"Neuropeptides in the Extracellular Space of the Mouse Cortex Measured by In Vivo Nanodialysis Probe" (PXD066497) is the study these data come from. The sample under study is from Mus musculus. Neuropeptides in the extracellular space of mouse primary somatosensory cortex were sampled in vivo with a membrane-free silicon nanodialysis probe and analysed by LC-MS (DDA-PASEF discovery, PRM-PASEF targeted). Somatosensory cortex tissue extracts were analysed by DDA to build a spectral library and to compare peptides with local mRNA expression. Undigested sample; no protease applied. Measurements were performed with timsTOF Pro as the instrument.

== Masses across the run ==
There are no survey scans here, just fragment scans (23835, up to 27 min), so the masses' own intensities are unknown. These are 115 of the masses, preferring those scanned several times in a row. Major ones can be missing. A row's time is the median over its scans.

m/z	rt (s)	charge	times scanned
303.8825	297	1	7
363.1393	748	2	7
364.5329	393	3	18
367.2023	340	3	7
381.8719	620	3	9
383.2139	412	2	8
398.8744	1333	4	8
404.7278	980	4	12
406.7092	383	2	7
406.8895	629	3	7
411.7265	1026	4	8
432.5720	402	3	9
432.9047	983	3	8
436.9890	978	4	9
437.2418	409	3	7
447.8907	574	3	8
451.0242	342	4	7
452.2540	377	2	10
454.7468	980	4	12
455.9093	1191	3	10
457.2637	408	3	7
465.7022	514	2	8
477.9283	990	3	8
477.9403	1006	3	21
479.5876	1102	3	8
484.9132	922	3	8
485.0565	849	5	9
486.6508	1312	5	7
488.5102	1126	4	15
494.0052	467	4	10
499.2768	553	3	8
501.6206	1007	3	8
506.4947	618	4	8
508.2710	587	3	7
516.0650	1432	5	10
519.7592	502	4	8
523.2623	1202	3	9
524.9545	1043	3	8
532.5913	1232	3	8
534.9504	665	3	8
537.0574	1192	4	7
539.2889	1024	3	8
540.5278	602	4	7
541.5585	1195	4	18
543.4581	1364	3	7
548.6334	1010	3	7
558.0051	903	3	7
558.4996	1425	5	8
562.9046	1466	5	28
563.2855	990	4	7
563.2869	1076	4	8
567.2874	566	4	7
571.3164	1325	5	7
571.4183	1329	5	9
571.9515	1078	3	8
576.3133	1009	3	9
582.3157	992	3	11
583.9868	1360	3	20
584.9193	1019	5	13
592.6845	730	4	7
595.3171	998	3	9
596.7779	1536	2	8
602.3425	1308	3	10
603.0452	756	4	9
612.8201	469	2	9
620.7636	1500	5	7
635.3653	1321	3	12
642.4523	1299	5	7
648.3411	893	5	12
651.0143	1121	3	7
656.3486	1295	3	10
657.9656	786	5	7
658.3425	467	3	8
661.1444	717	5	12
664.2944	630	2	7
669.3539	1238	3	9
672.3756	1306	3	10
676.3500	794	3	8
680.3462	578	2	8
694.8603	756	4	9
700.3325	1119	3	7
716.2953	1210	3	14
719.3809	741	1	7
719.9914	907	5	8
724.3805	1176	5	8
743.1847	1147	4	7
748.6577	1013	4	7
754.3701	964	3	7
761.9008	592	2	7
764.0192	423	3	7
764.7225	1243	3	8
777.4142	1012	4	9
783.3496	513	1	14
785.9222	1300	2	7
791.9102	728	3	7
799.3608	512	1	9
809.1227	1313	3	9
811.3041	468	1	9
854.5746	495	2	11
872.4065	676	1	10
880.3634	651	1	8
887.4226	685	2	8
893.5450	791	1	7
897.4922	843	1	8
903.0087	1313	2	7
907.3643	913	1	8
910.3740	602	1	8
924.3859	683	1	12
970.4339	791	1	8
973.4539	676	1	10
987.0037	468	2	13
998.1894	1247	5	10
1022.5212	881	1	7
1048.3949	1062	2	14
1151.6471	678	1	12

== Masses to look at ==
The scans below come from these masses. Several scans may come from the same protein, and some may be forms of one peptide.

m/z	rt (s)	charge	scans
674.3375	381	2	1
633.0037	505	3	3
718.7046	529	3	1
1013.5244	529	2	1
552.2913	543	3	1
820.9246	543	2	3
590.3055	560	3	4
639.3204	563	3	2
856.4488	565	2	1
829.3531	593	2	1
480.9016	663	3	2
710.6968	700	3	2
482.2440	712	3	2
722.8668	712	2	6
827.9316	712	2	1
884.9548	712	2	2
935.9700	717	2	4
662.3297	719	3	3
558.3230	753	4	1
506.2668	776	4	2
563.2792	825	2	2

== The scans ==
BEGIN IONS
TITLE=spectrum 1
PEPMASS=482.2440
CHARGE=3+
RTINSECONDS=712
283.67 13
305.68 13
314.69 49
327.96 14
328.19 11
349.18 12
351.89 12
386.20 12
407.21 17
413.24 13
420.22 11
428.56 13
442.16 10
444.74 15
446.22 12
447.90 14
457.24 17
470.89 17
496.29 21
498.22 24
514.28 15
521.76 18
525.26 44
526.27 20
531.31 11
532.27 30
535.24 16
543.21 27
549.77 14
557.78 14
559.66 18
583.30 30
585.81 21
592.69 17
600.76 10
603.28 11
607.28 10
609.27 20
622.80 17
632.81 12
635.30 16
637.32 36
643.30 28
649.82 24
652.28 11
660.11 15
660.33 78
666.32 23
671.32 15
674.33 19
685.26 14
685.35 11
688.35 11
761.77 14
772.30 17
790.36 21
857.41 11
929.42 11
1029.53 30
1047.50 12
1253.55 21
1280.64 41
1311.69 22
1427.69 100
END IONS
Putative peptide: PSKETIEQEKQAG, 99%
Marked peaks: {"532.27": "y5", "660.33": "y6", "674.33": "y12++", "457.24": "b8++", "521.76": "b9++", "585.81": "b10++", "649.82": "b11++", "685.35": "b12++", "643.30": "y6-NH3", "1280.64": "b11-H2O", "446.22": "internal SKET"}

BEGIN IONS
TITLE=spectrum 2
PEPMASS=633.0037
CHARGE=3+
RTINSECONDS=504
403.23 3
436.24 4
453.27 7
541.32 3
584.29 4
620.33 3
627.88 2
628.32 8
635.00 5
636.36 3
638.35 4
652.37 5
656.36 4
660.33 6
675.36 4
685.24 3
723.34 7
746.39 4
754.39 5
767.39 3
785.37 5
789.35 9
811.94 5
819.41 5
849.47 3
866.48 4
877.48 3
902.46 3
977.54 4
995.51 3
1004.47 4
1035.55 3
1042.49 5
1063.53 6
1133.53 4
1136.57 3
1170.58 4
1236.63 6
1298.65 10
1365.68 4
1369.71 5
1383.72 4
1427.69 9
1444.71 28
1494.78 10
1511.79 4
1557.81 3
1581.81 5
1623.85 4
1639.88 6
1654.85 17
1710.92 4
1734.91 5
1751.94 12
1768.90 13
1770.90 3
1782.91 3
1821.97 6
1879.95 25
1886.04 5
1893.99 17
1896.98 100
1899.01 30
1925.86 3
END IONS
Putative peptide: KNPLPSKETIEQEKQAG, 99%
Marked peaks: {"403.23": "y4", "660.33": "y6", "902.46": "y8", "1444.71": "y13", "1557.81": "y14", "1654.85": "y15", "1768.90": "y16", "453.27": "b4", "1494.78": "b13", "811.94": "b14++", "1821.97": "b16", "1427.69": "y13-NH3", "819.41": "y15-NH3++", "620.33": "b6-NH3", "877.48": "b8-NH3", "977.54": "b9-H2O", "652.37": "internal PLPSKE", "656.36": "internal PSKETI"}

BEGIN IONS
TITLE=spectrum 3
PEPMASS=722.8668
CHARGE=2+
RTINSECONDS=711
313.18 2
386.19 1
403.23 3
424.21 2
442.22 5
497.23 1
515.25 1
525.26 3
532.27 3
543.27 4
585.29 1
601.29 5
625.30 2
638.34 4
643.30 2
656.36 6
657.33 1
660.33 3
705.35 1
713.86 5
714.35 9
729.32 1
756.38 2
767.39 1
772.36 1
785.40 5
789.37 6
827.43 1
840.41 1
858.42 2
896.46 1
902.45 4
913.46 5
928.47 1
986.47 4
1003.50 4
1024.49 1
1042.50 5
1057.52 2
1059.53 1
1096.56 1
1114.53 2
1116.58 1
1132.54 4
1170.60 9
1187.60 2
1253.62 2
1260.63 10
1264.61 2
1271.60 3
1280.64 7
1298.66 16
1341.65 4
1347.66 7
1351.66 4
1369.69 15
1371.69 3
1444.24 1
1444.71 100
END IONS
Against scan 2, the neutral mass is about 452.27 Da lighter. Recurring here: scan 2's y4, y6 and y8. Shifted by that mass: that scan's b13 to 1042.50 (b9 here), b16 to 1369.69 (b12 here).
Putative peptide: PSKETIEQEKQAG, 99%
Marked peaks: {"403.23": "y4", "532.27": "y5", "660.33": "y6", "789.37": "y7", "902.45": "y8", "1003.50": "y9", "1132.54": "y10", "1260.63": "y11", "1347.66": "y12", "313.18": "b3", "442.22": "b4", "543.27": "b5", "656.36": "b6", "785.40": "b7", "913.46": "b8", "1042.50": "b9", "1170.60": "b10", "1298.66": "b11", "1369.69": "b12", "643.30": "y6-NH3", "986.47": "y9-NH3", "1114.53": "y10-H2O", "424.21": "b4-H2O", "525.26": "b5-H2O", "638.34": "b6-H2O", "767.39": "b7-H2O", "1024.49": "b9-H2O", "1280.64": "b11-H2O", "1351.66": "b12-H2O", "713.86": "precursor-H2O++", "714.35": "precursor-NH3++", "1444.71": "precursor"}

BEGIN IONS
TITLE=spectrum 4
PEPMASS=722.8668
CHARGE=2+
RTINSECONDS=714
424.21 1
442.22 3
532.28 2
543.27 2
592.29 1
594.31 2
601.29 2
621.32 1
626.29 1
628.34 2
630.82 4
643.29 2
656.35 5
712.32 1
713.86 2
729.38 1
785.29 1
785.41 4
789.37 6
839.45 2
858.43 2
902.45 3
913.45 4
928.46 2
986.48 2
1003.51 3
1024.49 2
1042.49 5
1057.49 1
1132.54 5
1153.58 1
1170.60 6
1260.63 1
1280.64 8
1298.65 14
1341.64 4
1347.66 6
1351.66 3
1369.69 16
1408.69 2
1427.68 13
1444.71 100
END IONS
The same precursor as scan 3 and at about the same time. Shared peaks include scan 3's b12, y5, y7, y8, y9, y10, y11 and y12.
Putative peptide: PSKETIEQEKQAG, 99%
Marked peaks: {"532.28": "y5", "789.37": "y7", "902.45": "y8", "1003.51": "y9", "1132.54": "y10", "1260.63": "y11", "630.82": "y11++", "1347.66": "y12", "543.27": "b5", "656.35": "b6", "913.45": "b8", "1042.49": "b9", "1170.60": "b10", "1298.65": "b11", "1369.69": "b12", "643.29": "y6-NH3", "986.48": "y9-NH3", "1024.49": "b9-H2O", "1153.58": "b10-NH3", "1280.64": "b11-H2O", "1351.66": "b12-H2O", "713.86": "precursor-H2O++", "1444.71": "precursor"}

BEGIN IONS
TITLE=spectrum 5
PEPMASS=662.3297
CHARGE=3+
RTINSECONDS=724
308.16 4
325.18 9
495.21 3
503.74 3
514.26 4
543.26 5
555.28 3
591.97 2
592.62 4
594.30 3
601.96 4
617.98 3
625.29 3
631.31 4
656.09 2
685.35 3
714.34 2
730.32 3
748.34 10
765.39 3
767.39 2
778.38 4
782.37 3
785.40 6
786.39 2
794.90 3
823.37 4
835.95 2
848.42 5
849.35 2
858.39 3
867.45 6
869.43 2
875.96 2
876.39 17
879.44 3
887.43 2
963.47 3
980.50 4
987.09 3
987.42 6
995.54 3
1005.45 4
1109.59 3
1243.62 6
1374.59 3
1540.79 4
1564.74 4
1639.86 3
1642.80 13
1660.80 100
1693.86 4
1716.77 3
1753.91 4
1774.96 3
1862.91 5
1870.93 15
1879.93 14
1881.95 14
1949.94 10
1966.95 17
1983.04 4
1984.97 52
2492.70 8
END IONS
Putative peptide: NPLPSKETIEQEKQAGES, 99%
Marked peaks: {"748.34": "y7", "876.39": "y8", "1005.45": "y9", "782.37": "y14++", "1660.80": "y15", "887.43": "y16++", "591.97": "y16+++", "1870.93": "y17", "325.18": "b3", "867.45": "b8", "1109.59": "b10", "1693.86": "b15", "875.96": "b16++", "1879.93": "b17", "730.32": "y7-H2O", "858.39": "y8-H2O", "987.42": "y9-H2O", "1642.80": "y15-H2O", "308.16": "b3-NH3", "1862.91": "b17-NH3", "1984.97": "precursor", "514.26": "internal QEKQ"}

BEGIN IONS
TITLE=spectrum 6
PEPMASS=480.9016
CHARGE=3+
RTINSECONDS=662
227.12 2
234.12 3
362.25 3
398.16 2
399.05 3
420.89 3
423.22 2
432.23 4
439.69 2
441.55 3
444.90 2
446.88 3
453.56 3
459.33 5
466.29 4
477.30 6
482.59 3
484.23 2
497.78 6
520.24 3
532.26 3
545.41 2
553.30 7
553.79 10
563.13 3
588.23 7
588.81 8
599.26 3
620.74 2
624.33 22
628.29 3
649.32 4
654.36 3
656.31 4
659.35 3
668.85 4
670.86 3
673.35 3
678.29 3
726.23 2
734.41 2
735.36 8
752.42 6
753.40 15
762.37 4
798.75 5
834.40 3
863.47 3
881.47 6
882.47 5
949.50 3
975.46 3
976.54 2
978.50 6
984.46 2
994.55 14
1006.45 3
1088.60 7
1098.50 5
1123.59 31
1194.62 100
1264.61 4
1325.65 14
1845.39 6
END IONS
Putative peptide: DMAEIEKFDKSK, 99%
Marked peaks: {"624.33": "y5", "752.42": "y6", "881.47": "y7", "994.55": "y8", "497.78": "y8++", "1123.59": "y9", "1194.62": "y10", "1325.65": "y11", "734.41": "y6-H2O", "863.47": "y7-H2O", "432.23": "y7-H2O++", "976.54": "y8-H2O", "553.30": "y9-H2O++", "553.79": "y9-NH3++", "588.81": "y10-H2O++", "520.24": "internal EKFD"}

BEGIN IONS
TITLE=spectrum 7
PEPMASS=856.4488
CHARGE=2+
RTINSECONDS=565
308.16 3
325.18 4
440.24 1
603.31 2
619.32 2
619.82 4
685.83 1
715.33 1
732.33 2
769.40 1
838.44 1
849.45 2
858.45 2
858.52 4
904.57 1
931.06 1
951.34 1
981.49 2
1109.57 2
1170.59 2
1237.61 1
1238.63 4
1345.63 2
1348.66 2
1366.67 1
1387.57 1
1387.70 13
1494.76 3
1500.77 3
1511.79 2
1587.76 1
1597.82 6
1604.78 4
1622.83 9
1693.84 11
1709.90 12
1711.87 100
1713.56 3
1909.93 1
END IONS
Relative to scan 5, the neutral mass is about 273.08 Da lighter. Recurring here: that scan's b3 and b10. Shifted by that mass: scan 5's y8 to 603.31 (y5 here), y15 to 1387.70 (y12 here), y17 to 1597.82 (y14 here).
Putative peptide: NPLPSKETIEQEKQA, 99%
Marked peaks: {"603.31": "y5", "1387.70": "y12", "1500.77": "y13", "1597.82": "y14", "325.18": "b3", "1109.57": "b10", "619.32": "b11++", "1366.67": "b12", "1494.76": "b13", "1622.83": "b14", "308.16": "b3-NH3", "849.45": "b8-H2O", "1348.66": "b12-H2O", "1711.87": "precursor"}

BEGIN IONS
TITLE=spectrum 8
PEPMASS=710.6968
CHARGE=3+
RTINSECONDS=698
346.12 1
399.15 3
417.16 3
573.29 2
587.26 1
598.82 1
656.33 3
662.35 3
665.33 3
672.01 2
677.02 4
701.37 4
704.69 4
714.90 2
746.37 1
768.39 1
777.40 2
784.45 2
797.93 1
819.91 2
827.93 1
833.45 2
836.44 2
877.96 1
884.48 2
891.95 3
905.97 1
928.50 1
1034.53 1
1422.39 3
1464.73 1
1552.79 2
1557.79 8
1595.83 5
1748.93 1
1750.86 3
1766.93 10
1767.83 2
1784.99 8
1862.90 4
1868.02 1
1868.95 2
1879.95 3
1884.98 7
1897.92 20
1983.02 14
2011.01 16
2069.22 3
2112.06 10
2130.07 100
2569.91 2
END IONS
Putative peptide: [Acetyl]-SDTAVADTRRLNSKPQDLT, 99%
Marked peaks: {"573.29": "y5", "701.37": "y6", "714.90": "y12++", "1784.99": "y16", "346.12": "b3", "417.16": "b4", "587.26": "b6", "1557.79": "b14", "827.93": "b15++", "891.95": "b16++", "1897.92": "b17", "2011.01": "b18", "1766.93": "y16-H2O", "884.48": "y16-NH3++", "1868.02": "y17-H2O", "1868.95": "y17-NH3", "1983.02": "y18-H2O", "399.15": "b4-H2O", "1879.95": "b17-H2O", "704.69": "precursor-H2O+++", "2130.07": "precursor"}

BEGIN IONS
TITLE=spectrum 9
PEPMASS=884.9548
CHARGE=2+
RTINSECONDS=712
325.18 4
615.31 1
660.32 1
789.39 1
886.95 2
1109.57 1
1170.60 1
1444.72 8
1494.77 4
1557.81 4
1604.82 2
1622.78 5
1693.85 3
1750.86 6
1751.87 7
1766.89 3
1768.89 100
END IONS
Relative to scan 7, this peptide measures about 57.01 Da heavier. Recurring here: that scan's b3, b10 and b13. Shifted by that mass: that scan's y5 to 660.32 (y6 here), y12 to 1444.72 (y13 here), y13 to 1557.81 (y14 here).
Putative peptide: NPLPSKETIEQEKQAG, 90%
Marked peaks: {"660.32": "y6", "1444.72": "y13", "1557.81": "y14", "325.18": "b3", "1109.57": "b10", "1494.77": "b13", "1693.85": "b15", "1604.82": "b14-H2O", "1768.89": "precursor"}

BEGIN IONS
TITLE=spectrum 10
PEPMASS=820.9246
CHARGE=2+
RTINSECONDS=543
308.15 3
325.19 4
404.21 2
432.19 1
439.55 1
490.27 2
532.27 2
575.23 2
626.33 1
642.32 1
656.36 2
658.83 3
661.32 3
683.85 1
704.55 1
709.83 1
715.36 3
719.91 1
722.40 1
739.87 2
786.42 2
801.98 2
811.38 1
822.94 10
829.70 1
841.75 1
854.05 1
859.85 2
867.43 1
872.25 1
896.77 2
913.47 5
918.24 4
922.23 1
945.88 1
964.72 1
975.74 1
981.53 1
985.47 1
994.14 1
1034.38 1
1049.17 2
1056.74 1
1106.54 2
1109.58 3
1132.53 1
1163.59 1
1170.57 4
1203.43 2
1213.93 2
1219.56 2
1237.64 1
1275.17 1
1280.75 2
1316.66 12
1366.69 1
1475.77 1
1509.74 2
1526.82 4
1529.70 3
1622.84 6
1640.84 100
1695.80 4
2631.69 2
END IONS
Relative to scan 7, the neutral mass is about 71.05 Da lighter. Shared peaks include that scan's b3, b10 and b12. Moved by the same mass: scan 7's y5 to 532.27 (y4 here), y12 to 1316.66 (y11 here).
Putative peptide: NPLPSKETIEQEKQ, 90%
Marked peaks: {"404.21": "y3", "532.27": "y4", "661.32": "y5", "1316.66": "y11", "658.83": "y11++", "1526.82": "y13", "325.19": "b3", "1109.58": "b10", "1237.64": "b11", "1366.69": "b12", "683.85": "b12++", "1640.84": "precursor"}

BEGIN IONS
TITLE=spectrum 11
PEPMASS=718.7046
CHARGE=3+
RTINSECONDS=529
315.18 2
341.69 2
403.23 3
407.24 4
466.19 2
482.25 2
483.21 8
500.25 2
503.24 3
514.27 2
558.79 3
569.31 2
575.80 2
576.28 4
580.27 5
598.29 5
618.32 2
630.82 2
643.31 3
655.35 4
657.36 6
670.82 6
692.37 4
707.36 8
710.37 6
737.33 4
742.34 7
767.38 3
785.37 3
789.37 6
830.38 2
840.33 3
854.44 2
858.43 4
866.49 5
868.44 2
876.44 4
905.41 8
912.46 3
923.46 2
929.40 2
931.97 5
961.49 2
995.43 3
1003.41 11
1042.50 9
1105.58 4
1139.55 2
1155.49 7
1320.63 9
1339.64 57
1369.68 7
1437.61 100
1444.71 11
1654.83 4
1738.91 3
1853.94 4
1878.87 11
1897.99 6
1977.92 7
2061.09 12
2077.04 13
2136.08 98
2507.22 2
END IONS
Compared with scan 2, this peptide measures about 257.10 Da heavier. Recurring here: scan 2's y4, y13 and y15. Moved by the same mass: scan 2's b4 to 710.37 (b6 here).
Putative peptide: QEKNPLPSKETIEQEKQAG, 90%
Marked peaks: {"403.23": "y4", "789.37": "y7", "630.82": "y11++", "1444.71": "y13", "1654.83": "y15", "500.25": "b4", "710.37": "b6", "876.44": "b15++", "514.27": "y5-H2O", "643.31": "y6-NH3", "483.21": "b4-NH3", "580.27": "b5-NH3", "692.37": "b6-H2O", "618.32": "b11-NH3++", "931.97": "b16-NH3++", "2061.09": "b18-H2O"}

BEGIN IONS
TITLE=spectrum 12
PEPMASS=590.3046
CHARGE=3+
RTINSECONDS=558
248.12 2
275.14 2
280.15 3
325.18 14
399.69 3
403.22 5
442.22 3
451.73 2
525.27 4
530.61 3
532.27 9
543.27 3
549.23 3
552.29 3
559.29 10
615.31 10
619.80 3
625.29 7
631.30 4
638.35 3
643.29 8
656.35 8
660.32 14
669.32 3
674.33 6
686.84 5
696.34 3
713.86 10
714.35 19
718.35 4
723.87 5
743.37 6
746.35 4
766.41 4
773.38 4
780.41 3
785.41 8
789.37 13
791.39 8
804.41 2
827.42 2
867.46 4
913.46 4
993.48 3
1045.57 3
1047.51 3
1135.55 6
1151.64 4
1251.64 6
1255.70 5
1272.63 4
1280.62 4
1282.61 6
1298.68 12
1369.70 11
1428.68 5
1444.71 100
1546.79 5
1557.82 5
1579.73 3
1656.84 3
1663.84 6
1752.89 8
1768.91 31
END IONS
Same neutral mass as scan 9, in a different charge state, but 3 min earlier. Shared peaks include that scan's b3, y6, y13 and y14.
Putative peptide: NPLPSKETIEQEKQAG, 99%
Marked peaks: {"275.14": "y3", "403.22": "y4", "532.27": "y5", "660.32": "y6", "789.37": "y7", "451.73": "y8++", "674.33": "y12++", "1444.71": "y13", "1557.82": "y14", "552.29": "y15+++", "325.18": "b3", "766.41": "b7", "867.46": "b8", "643.29": "y6-NH3", "713.86": "y13-H2O++", "714.35": "y13-NH3++", "1768.91": "precursor", "543.27": "internal PSKET"}

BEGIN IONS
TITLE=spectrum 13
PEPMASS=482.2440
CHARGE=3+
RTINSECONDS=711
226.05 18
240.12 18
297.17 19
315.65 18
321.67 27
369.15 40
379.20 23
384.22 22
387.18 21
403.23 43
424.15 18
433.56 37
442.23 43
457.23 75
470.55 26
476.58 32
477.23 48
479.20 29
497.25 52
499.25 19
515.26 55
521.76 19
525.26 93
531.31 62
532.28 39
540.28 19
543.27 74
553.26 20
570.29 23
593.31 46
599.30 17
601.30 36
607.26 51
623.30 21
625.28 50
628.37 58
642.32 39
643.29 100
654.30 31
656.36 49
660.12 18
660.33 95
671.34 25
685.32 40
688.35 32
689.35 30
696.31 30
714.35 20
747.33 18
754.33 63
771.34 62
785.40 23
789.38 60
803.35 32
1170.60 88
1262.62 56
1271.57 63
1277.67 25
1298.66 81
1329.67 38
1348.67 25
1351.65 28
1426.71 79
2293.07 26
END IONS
Same precursor as scan 1 and at about the same time. The peaks in common include scan 1's b8++, b9++, y5 and y6.
Putative peptide: PSKETIEQEKQAG, 99%
Marked peaks: {"403.23": "y4", "532.28": "y5", "660.33": "y6", "789.38": "y7", "442.23": "b4", "543.27": "b5", "656.36": "b6", "785.40": "b7", "457.23": "b8++", "521.76": "b9++", "1170.60": "b10", "1298.66": "b11", "642.32": "y6-H2O", "321.67": "y6-H2O++", "1329.67": "y12-H2O", "525.26": "b5-H2O", "628.37": "a6", "476.58": "precursor-NH3+++"}

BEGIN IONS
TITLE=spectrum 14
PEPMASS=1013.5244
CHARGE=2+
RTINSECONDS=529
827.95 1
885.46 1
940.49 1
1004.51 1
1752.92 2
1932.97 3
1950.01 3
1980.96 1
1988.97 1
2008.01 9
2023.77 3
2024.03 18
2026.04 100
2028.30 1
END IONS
Putative peptide: EKNPLPSKETIEQEKQAG, 60%
Marked peaks: {"827.95": "y15++", "940.49": "b16++", "1932.97": "b17-H2O", "1004.51": "precursor-H2O++", "2026.04": "precursor"}

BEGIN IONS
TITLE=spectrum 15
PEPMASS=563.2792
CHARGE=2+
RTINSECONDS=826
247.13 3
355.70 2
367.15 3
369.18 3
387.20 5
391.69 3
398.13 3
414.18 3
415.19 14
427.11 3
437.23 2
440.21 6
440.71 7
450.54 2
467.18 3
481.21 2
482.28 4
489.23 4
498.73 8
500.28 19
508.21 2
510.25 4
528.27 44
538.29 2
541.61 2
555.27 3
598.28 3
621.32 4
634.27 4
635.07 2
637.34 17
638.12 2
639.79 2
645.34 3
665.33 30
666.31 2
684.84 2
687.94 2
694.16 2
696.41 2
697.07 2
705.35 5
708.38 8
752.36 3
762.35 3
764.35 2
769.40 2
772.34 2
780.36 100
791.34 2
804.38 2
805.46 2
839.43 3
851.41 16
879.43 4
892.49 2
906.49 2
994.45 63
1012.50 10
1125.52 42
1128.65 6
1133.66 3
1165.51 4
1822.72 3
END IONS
Putative peptide: [Acetyl]-SRELHDVDL, 95%
Marked peaks: {"247.13": "y2", "598.28": "y5", "415.19": "b3", "665.33": "b5", "780.36": "b6", "879.43": "b7", "440.21": "b7++", "994.45": "b8", "762.35": "b6-H2O", "387.20": "a3", "637.34": "a5", "752.36": "a6", "467.18": "internal HDVD"}

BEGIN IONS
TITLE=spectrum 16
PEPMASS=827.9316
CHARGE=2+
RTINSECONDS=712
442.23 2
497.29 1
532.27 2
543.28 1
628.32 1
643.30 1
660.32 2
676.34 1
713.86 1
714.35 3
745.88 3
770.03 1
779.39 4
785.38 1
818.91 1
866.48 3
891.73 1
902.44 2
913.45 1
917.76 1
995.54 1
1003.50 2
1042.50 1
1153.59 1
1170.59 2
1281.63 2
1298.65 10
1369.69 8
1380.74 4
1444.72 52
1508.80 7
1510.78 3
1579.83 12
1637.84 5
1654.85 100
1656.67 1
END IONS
Compared with scan 12, this peptide measures about 114.04 Da lighter. Recurring here: scan 12's y5, y6 and y13.
Putative peptide: PLPSKETIEQEKQAG, 99%
Marked peaks: {"532.27": "y5", "660.32": "y6", "902.44": "y8", "1003.50": "y9", "1444.72": "y13", "866.48": "b8", "995.54": "b9", "1380.74": "b12", "1508.80": "b13", "1579.83": "b14", "643.30": "y6-NH3", "713.86": "y13-H2O++", "714.35": "y13-NH3++", "1654.85": "precursor", "442.23": "internal PSKE", "543.28": "internal PSKET"}

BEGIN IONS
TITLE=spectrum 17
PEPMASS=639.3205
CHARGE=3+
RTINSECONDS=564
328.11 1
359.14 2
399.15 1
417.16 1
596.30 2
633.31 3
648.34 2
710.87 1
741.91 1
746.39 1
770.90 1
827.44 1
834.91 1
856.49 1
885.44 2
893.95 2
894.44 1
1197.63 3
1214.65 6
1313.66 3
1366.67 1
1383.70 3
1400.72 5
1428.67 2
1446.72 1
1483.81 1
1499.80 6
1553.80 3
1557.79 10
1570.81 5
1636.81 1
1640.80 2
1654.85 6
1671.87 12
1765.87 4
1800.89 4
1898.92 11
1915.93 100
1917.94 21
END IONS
Putative peptide: [Acetyl]-SDTAVADTRRLNSKPQD, 99%
Marked peaks: {"1214.65": "y10", "1400.72": "y12", "1499.80": "y13", "1570.81": "y14", "1671.87": "y15", "893.95": "y16++", "596.30": "y16+++", "417.16": "b4", "1557.79": "b14", "1654.85": "b15", "1197.63": "y10-NH3", "1383.70": "y12-NH3", "1553.80": "y14-NH3", "827.44": "y15-H2O++", "885.44": "y16-NH3++", "328.11": "b3-H2O", "399.15": "b4-H2O", "1765.87": "b16-NH3", "633.31": "precursor-H2O+++", "1915.93": "precursor"}

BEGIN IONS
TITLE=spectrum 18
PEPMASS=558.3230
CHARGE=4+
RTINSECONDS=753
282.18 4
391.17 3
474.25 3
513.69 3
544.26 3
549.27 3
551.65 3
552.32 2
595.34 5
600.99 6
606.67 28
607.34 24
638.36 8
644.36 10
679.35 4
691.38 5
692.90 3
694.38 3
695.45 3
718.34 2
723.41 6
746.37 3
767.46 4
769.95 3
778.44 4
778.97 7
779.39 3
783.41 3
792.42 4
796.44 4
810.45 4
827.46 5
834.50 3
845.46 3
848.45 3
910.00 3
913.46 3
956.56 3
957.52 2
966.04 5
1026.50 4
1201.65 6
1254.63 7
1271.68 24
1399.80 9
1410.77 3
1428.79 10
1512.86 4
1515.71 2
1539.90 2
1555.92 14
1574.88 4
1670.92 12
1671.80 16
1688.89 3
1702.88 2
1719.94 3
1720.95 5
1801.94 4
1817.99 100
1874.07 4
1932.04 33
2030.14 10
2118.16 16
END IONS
Putative peptide: LSVLPTIRVPKAGDRVHKDE, 90%
Marked peaks: {"391.17": "y3", "783.41": "y6", "1026.50": "y9", "810.45": "y14++", "1720.95": "y15", "1817.99": "y16", "606.67": "y16+++", "966.04": "y17++", "644.36": "y17+++", "2030.14": "y18", "957.52": "y17-NH3++", "282.18": "b3-H2O"}

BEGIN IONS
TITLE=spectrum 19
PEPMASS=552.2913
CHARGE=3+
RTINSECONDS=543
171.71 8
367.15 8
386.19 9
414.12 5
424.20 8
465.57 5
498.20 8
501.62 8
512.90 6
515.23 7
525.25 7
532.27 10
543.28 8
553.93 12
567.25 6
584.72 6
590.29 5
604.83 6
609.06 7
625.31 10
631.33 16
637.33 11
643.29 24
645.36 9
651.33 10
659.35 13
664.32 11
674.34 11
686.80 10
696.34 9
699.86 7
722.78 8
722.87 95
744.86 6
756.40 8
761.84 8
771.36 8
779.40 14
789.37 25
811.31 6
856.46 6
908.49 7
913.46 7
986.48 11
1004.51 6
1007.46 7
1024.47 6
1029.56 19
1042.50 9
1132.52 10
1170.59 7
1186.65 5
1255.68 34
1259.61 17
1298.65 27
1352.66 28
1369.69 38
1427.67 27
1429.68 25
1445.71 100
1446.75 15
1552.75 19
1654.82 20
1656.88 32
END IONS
Against scan 12, the neutral mass is about 114.04 Da lighter. The peaks in common include scan 12's y5, y7 and y12++.
Putative peptide: PLPSKETIEQEKQAG, 90%
Marked peaks: {"532.27": "y5", "789.37": "y7", "674.34": "y12++", "722.87": "y13++", "779.40": "y14++", "643.29": "y6-NH3", "771.36": "y7-H2O", "986.48": "y9-NH3"}

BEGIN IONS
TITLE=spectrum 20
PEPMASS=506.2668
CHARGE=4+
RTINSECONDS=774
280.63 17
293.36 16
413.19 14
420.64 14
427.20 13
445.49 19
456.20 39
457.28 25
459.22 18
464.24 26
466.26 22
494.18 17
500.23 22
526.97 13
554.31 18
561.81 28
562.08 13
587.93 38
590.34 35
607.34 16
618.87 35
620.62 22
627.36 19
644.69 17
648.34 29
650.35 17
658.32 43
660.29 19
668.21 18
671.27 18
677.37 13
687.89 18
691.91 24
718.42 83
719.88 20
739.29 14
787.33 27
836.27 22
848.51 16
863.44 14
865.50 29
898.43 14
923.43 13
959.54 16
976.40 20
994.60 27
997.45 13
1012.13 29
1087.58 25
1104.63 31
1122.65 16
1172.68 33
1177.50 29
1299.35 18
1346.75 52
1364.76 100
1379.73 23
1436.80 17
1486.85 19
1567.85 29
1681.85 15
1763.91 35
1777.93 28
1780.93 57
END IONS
Putative peptide: DKPDMAEIEKFDKSKLK, 90%
Marked peaks: {"865.50": "y7", "1122.65": "y9", "1364.76": "y11", "1681.85": "y14", "456.20": "b4", "787.33": "b7", "1104.63": "y9-H2O", "1346.75": "y11-H2O"}

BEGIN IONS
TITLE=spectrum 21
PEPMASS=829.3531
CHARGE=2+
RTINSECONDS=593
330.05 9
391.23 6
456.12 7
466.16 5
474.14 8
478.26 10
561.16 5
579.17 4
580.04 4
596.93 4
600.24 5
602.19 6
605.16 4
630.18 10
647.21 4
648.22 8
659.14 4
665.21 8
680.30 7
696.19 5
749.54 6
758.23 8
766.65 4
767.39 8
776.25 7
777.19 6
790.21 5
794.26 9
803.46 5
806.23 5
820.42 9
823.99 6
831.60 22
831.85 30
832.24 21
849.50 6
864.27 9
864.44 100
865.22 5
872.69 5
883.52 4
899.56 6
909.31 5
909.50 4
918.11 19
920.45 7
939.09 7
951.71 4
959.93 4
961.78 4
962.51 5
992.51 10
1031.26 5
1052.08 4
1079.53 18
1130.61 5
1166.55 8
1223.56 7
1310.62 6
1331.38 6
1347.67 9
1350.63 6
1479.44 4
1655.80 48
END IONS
Putative peptide: ECDSGSSQPSTTSPFK, 99%
Marked peaks: {"391.23": "y3", "478.26": "y4", "767.39": "y7", "864.44": "y8", "992.51": "y9", "1079.53": "y10", "1166.55": "y11", "1223.56": "y12", "1310.62": "y13", "579.17": "b6", "794.26": "b8", "561.16": "b6-H2O", "776.25": "b8-H2O"}

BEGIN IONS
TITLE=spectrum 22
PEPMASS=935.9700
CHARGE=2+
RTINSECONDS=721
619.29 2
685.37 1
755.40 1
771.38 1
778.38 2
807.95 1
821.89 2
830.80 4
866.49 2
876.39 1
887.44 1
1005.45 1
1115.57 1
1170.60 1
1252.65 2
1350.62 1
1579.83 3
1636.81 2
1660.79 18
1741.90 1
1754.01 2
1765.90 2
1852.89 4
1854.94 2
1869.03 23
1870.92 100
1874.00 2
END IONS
Against scan 5, the neutral mass is about 114.04 Da lighter. Recurring here: scan 5's y8, y9, y15 and y16++. Shifted by that mass: that scan's b15 to 1579.83 (b14 here), b17 to 1765.90 (b16 here).
Putative peptide: PLPSKETIEQEKQAGES, 90%
Marked peaks: {"619.29": "y6", "876.39": "y8", "1005.45": "y9", "1660.79": "y15", "887.44": "y16++", "866.49": "b8", "1252.65": "b11", "1579.83": "b14", "1765.90": "b16", "821.89": "y15-H2O++", "1870.92": "precursor"}

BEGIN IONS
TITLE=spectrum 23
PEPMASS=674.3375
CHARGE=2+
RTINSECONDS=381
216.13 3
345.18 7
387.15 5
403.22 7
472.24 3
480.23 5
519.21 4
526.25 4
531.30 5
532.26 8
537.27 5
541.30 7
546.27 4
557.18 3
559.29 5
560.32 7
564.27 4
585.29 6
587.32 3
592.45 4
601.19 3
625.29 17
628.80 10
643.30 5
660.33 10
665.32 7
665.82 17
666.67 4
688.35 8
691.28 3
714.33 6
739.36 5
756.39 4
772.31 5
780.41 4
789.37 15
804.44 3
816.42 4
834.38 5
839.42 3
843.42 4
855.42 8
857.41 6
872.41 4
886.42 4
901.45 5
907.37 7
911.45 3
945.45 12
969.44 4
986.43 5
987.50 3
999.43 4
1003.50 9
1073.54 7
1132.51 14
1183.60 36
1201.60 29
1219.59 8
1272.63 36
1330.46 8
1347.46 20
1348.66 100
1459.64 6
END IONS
Relative to scan 13, the neutral mass is about 97.05 Da lighter. Recurring here: that scan's y6 and y7. Moved by the same mass: that scan's b4 to 345.18 (b3 here), b7 to 688.35 (b6 here), b10 to 1073.54 (b9 here), b11 to 1201.60 (b10 here).
Putative peptide: SKETIEQEKQAG, 99%
Marked peaks: {"660.33": "y6", "789.37": "y7", "1003.50": "y9", "345.18": "b3", "688.35": "b6", "945.45": "b8", "1073.54": "b9", "537.27": "b9++", "1201.60": "b10", "1272.63": "b11", "643.30": "y6-NH3", "541.30": "b5-H2O", "665.82": "precursor-NH3++", "387.15": "internal EQE"}

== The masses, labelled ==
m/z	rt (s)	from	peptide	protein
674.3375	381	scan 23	SKETIEQEKQAG	Tmsb4x
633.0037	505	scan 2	KNPLPSKETIEQEKQAG	Tmsb4x
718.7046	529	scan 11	QEKNPLPSKETIEQEKQAG	Tmsb4x
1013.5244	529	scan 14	EKNPLPSKETIEQEKQAG (uncertain)	Tmsb4x, if the peptide is right
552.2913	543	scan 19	PLPSKETIEQEKQAG	Tmsb4x
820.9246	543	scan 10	NPLPSKETIEQEKQ	Tmsb4x
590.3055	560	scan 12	NPLPSKETIEQEKQAG	Tmsb4x
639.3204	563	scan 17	[Acetyl]-SDTAVADTRRLNSKPQD	Snx12
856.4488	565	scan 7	NPLPSKETIEQEKQA	Tmsb4x
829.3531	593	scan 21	ECDSGSSQPSTTSPFK	Rap1gap2
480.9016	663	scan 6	DMAEIEKFDKSK	Tmsb4x
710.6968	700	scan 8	[Acetyl]-SDTAVADTRRLNSKPQDLT	Snx12
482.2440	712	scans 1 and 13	PSKETIEQEKQAG	Tmsb4x
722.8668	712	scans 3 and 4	PSKETIEQEKQAG	Tmsb4x
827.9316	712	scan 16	PLPSKETIEQEKQAG	Tmsb4x
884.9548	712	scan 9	NPLPSKETIEQEKQAG	Tmsb4x
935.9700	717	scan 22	PLPSKETIEQEKQAGES	Tmsb4x
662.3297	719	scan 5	NPLPSKETIEQEKQAGES	Tmsb4x
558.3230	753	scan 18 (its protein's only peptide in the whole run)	LSVLPTIRVPKAGDRVHKDE	Usp5 (rests on one peptide)
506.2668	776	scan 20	DKPDMAEIEKFDKSKLK	Tmsb4x
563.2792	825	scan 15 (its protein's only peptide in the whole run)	[Acetyl]-SRELHDVDL	Ndrg1 (rests on one peptide)

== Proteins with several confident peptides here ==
- Scans 1, 2, 3, 4, 5, 6, 7, 9, 10, 11, 12, 13, 16, 19, 20, 22 and 23: 12 peptides of Thymosin beta-4 (Tmsb4x, P20065). These scans cover residues 9-25 and 30-50 of its 50 residues. Scan 14 may belong here too.
- Scans 8 and 17: 2 peptides of Sorting nexin-12 (Snx12, O70493). These scans cover residues 2-20 of its 165 residues.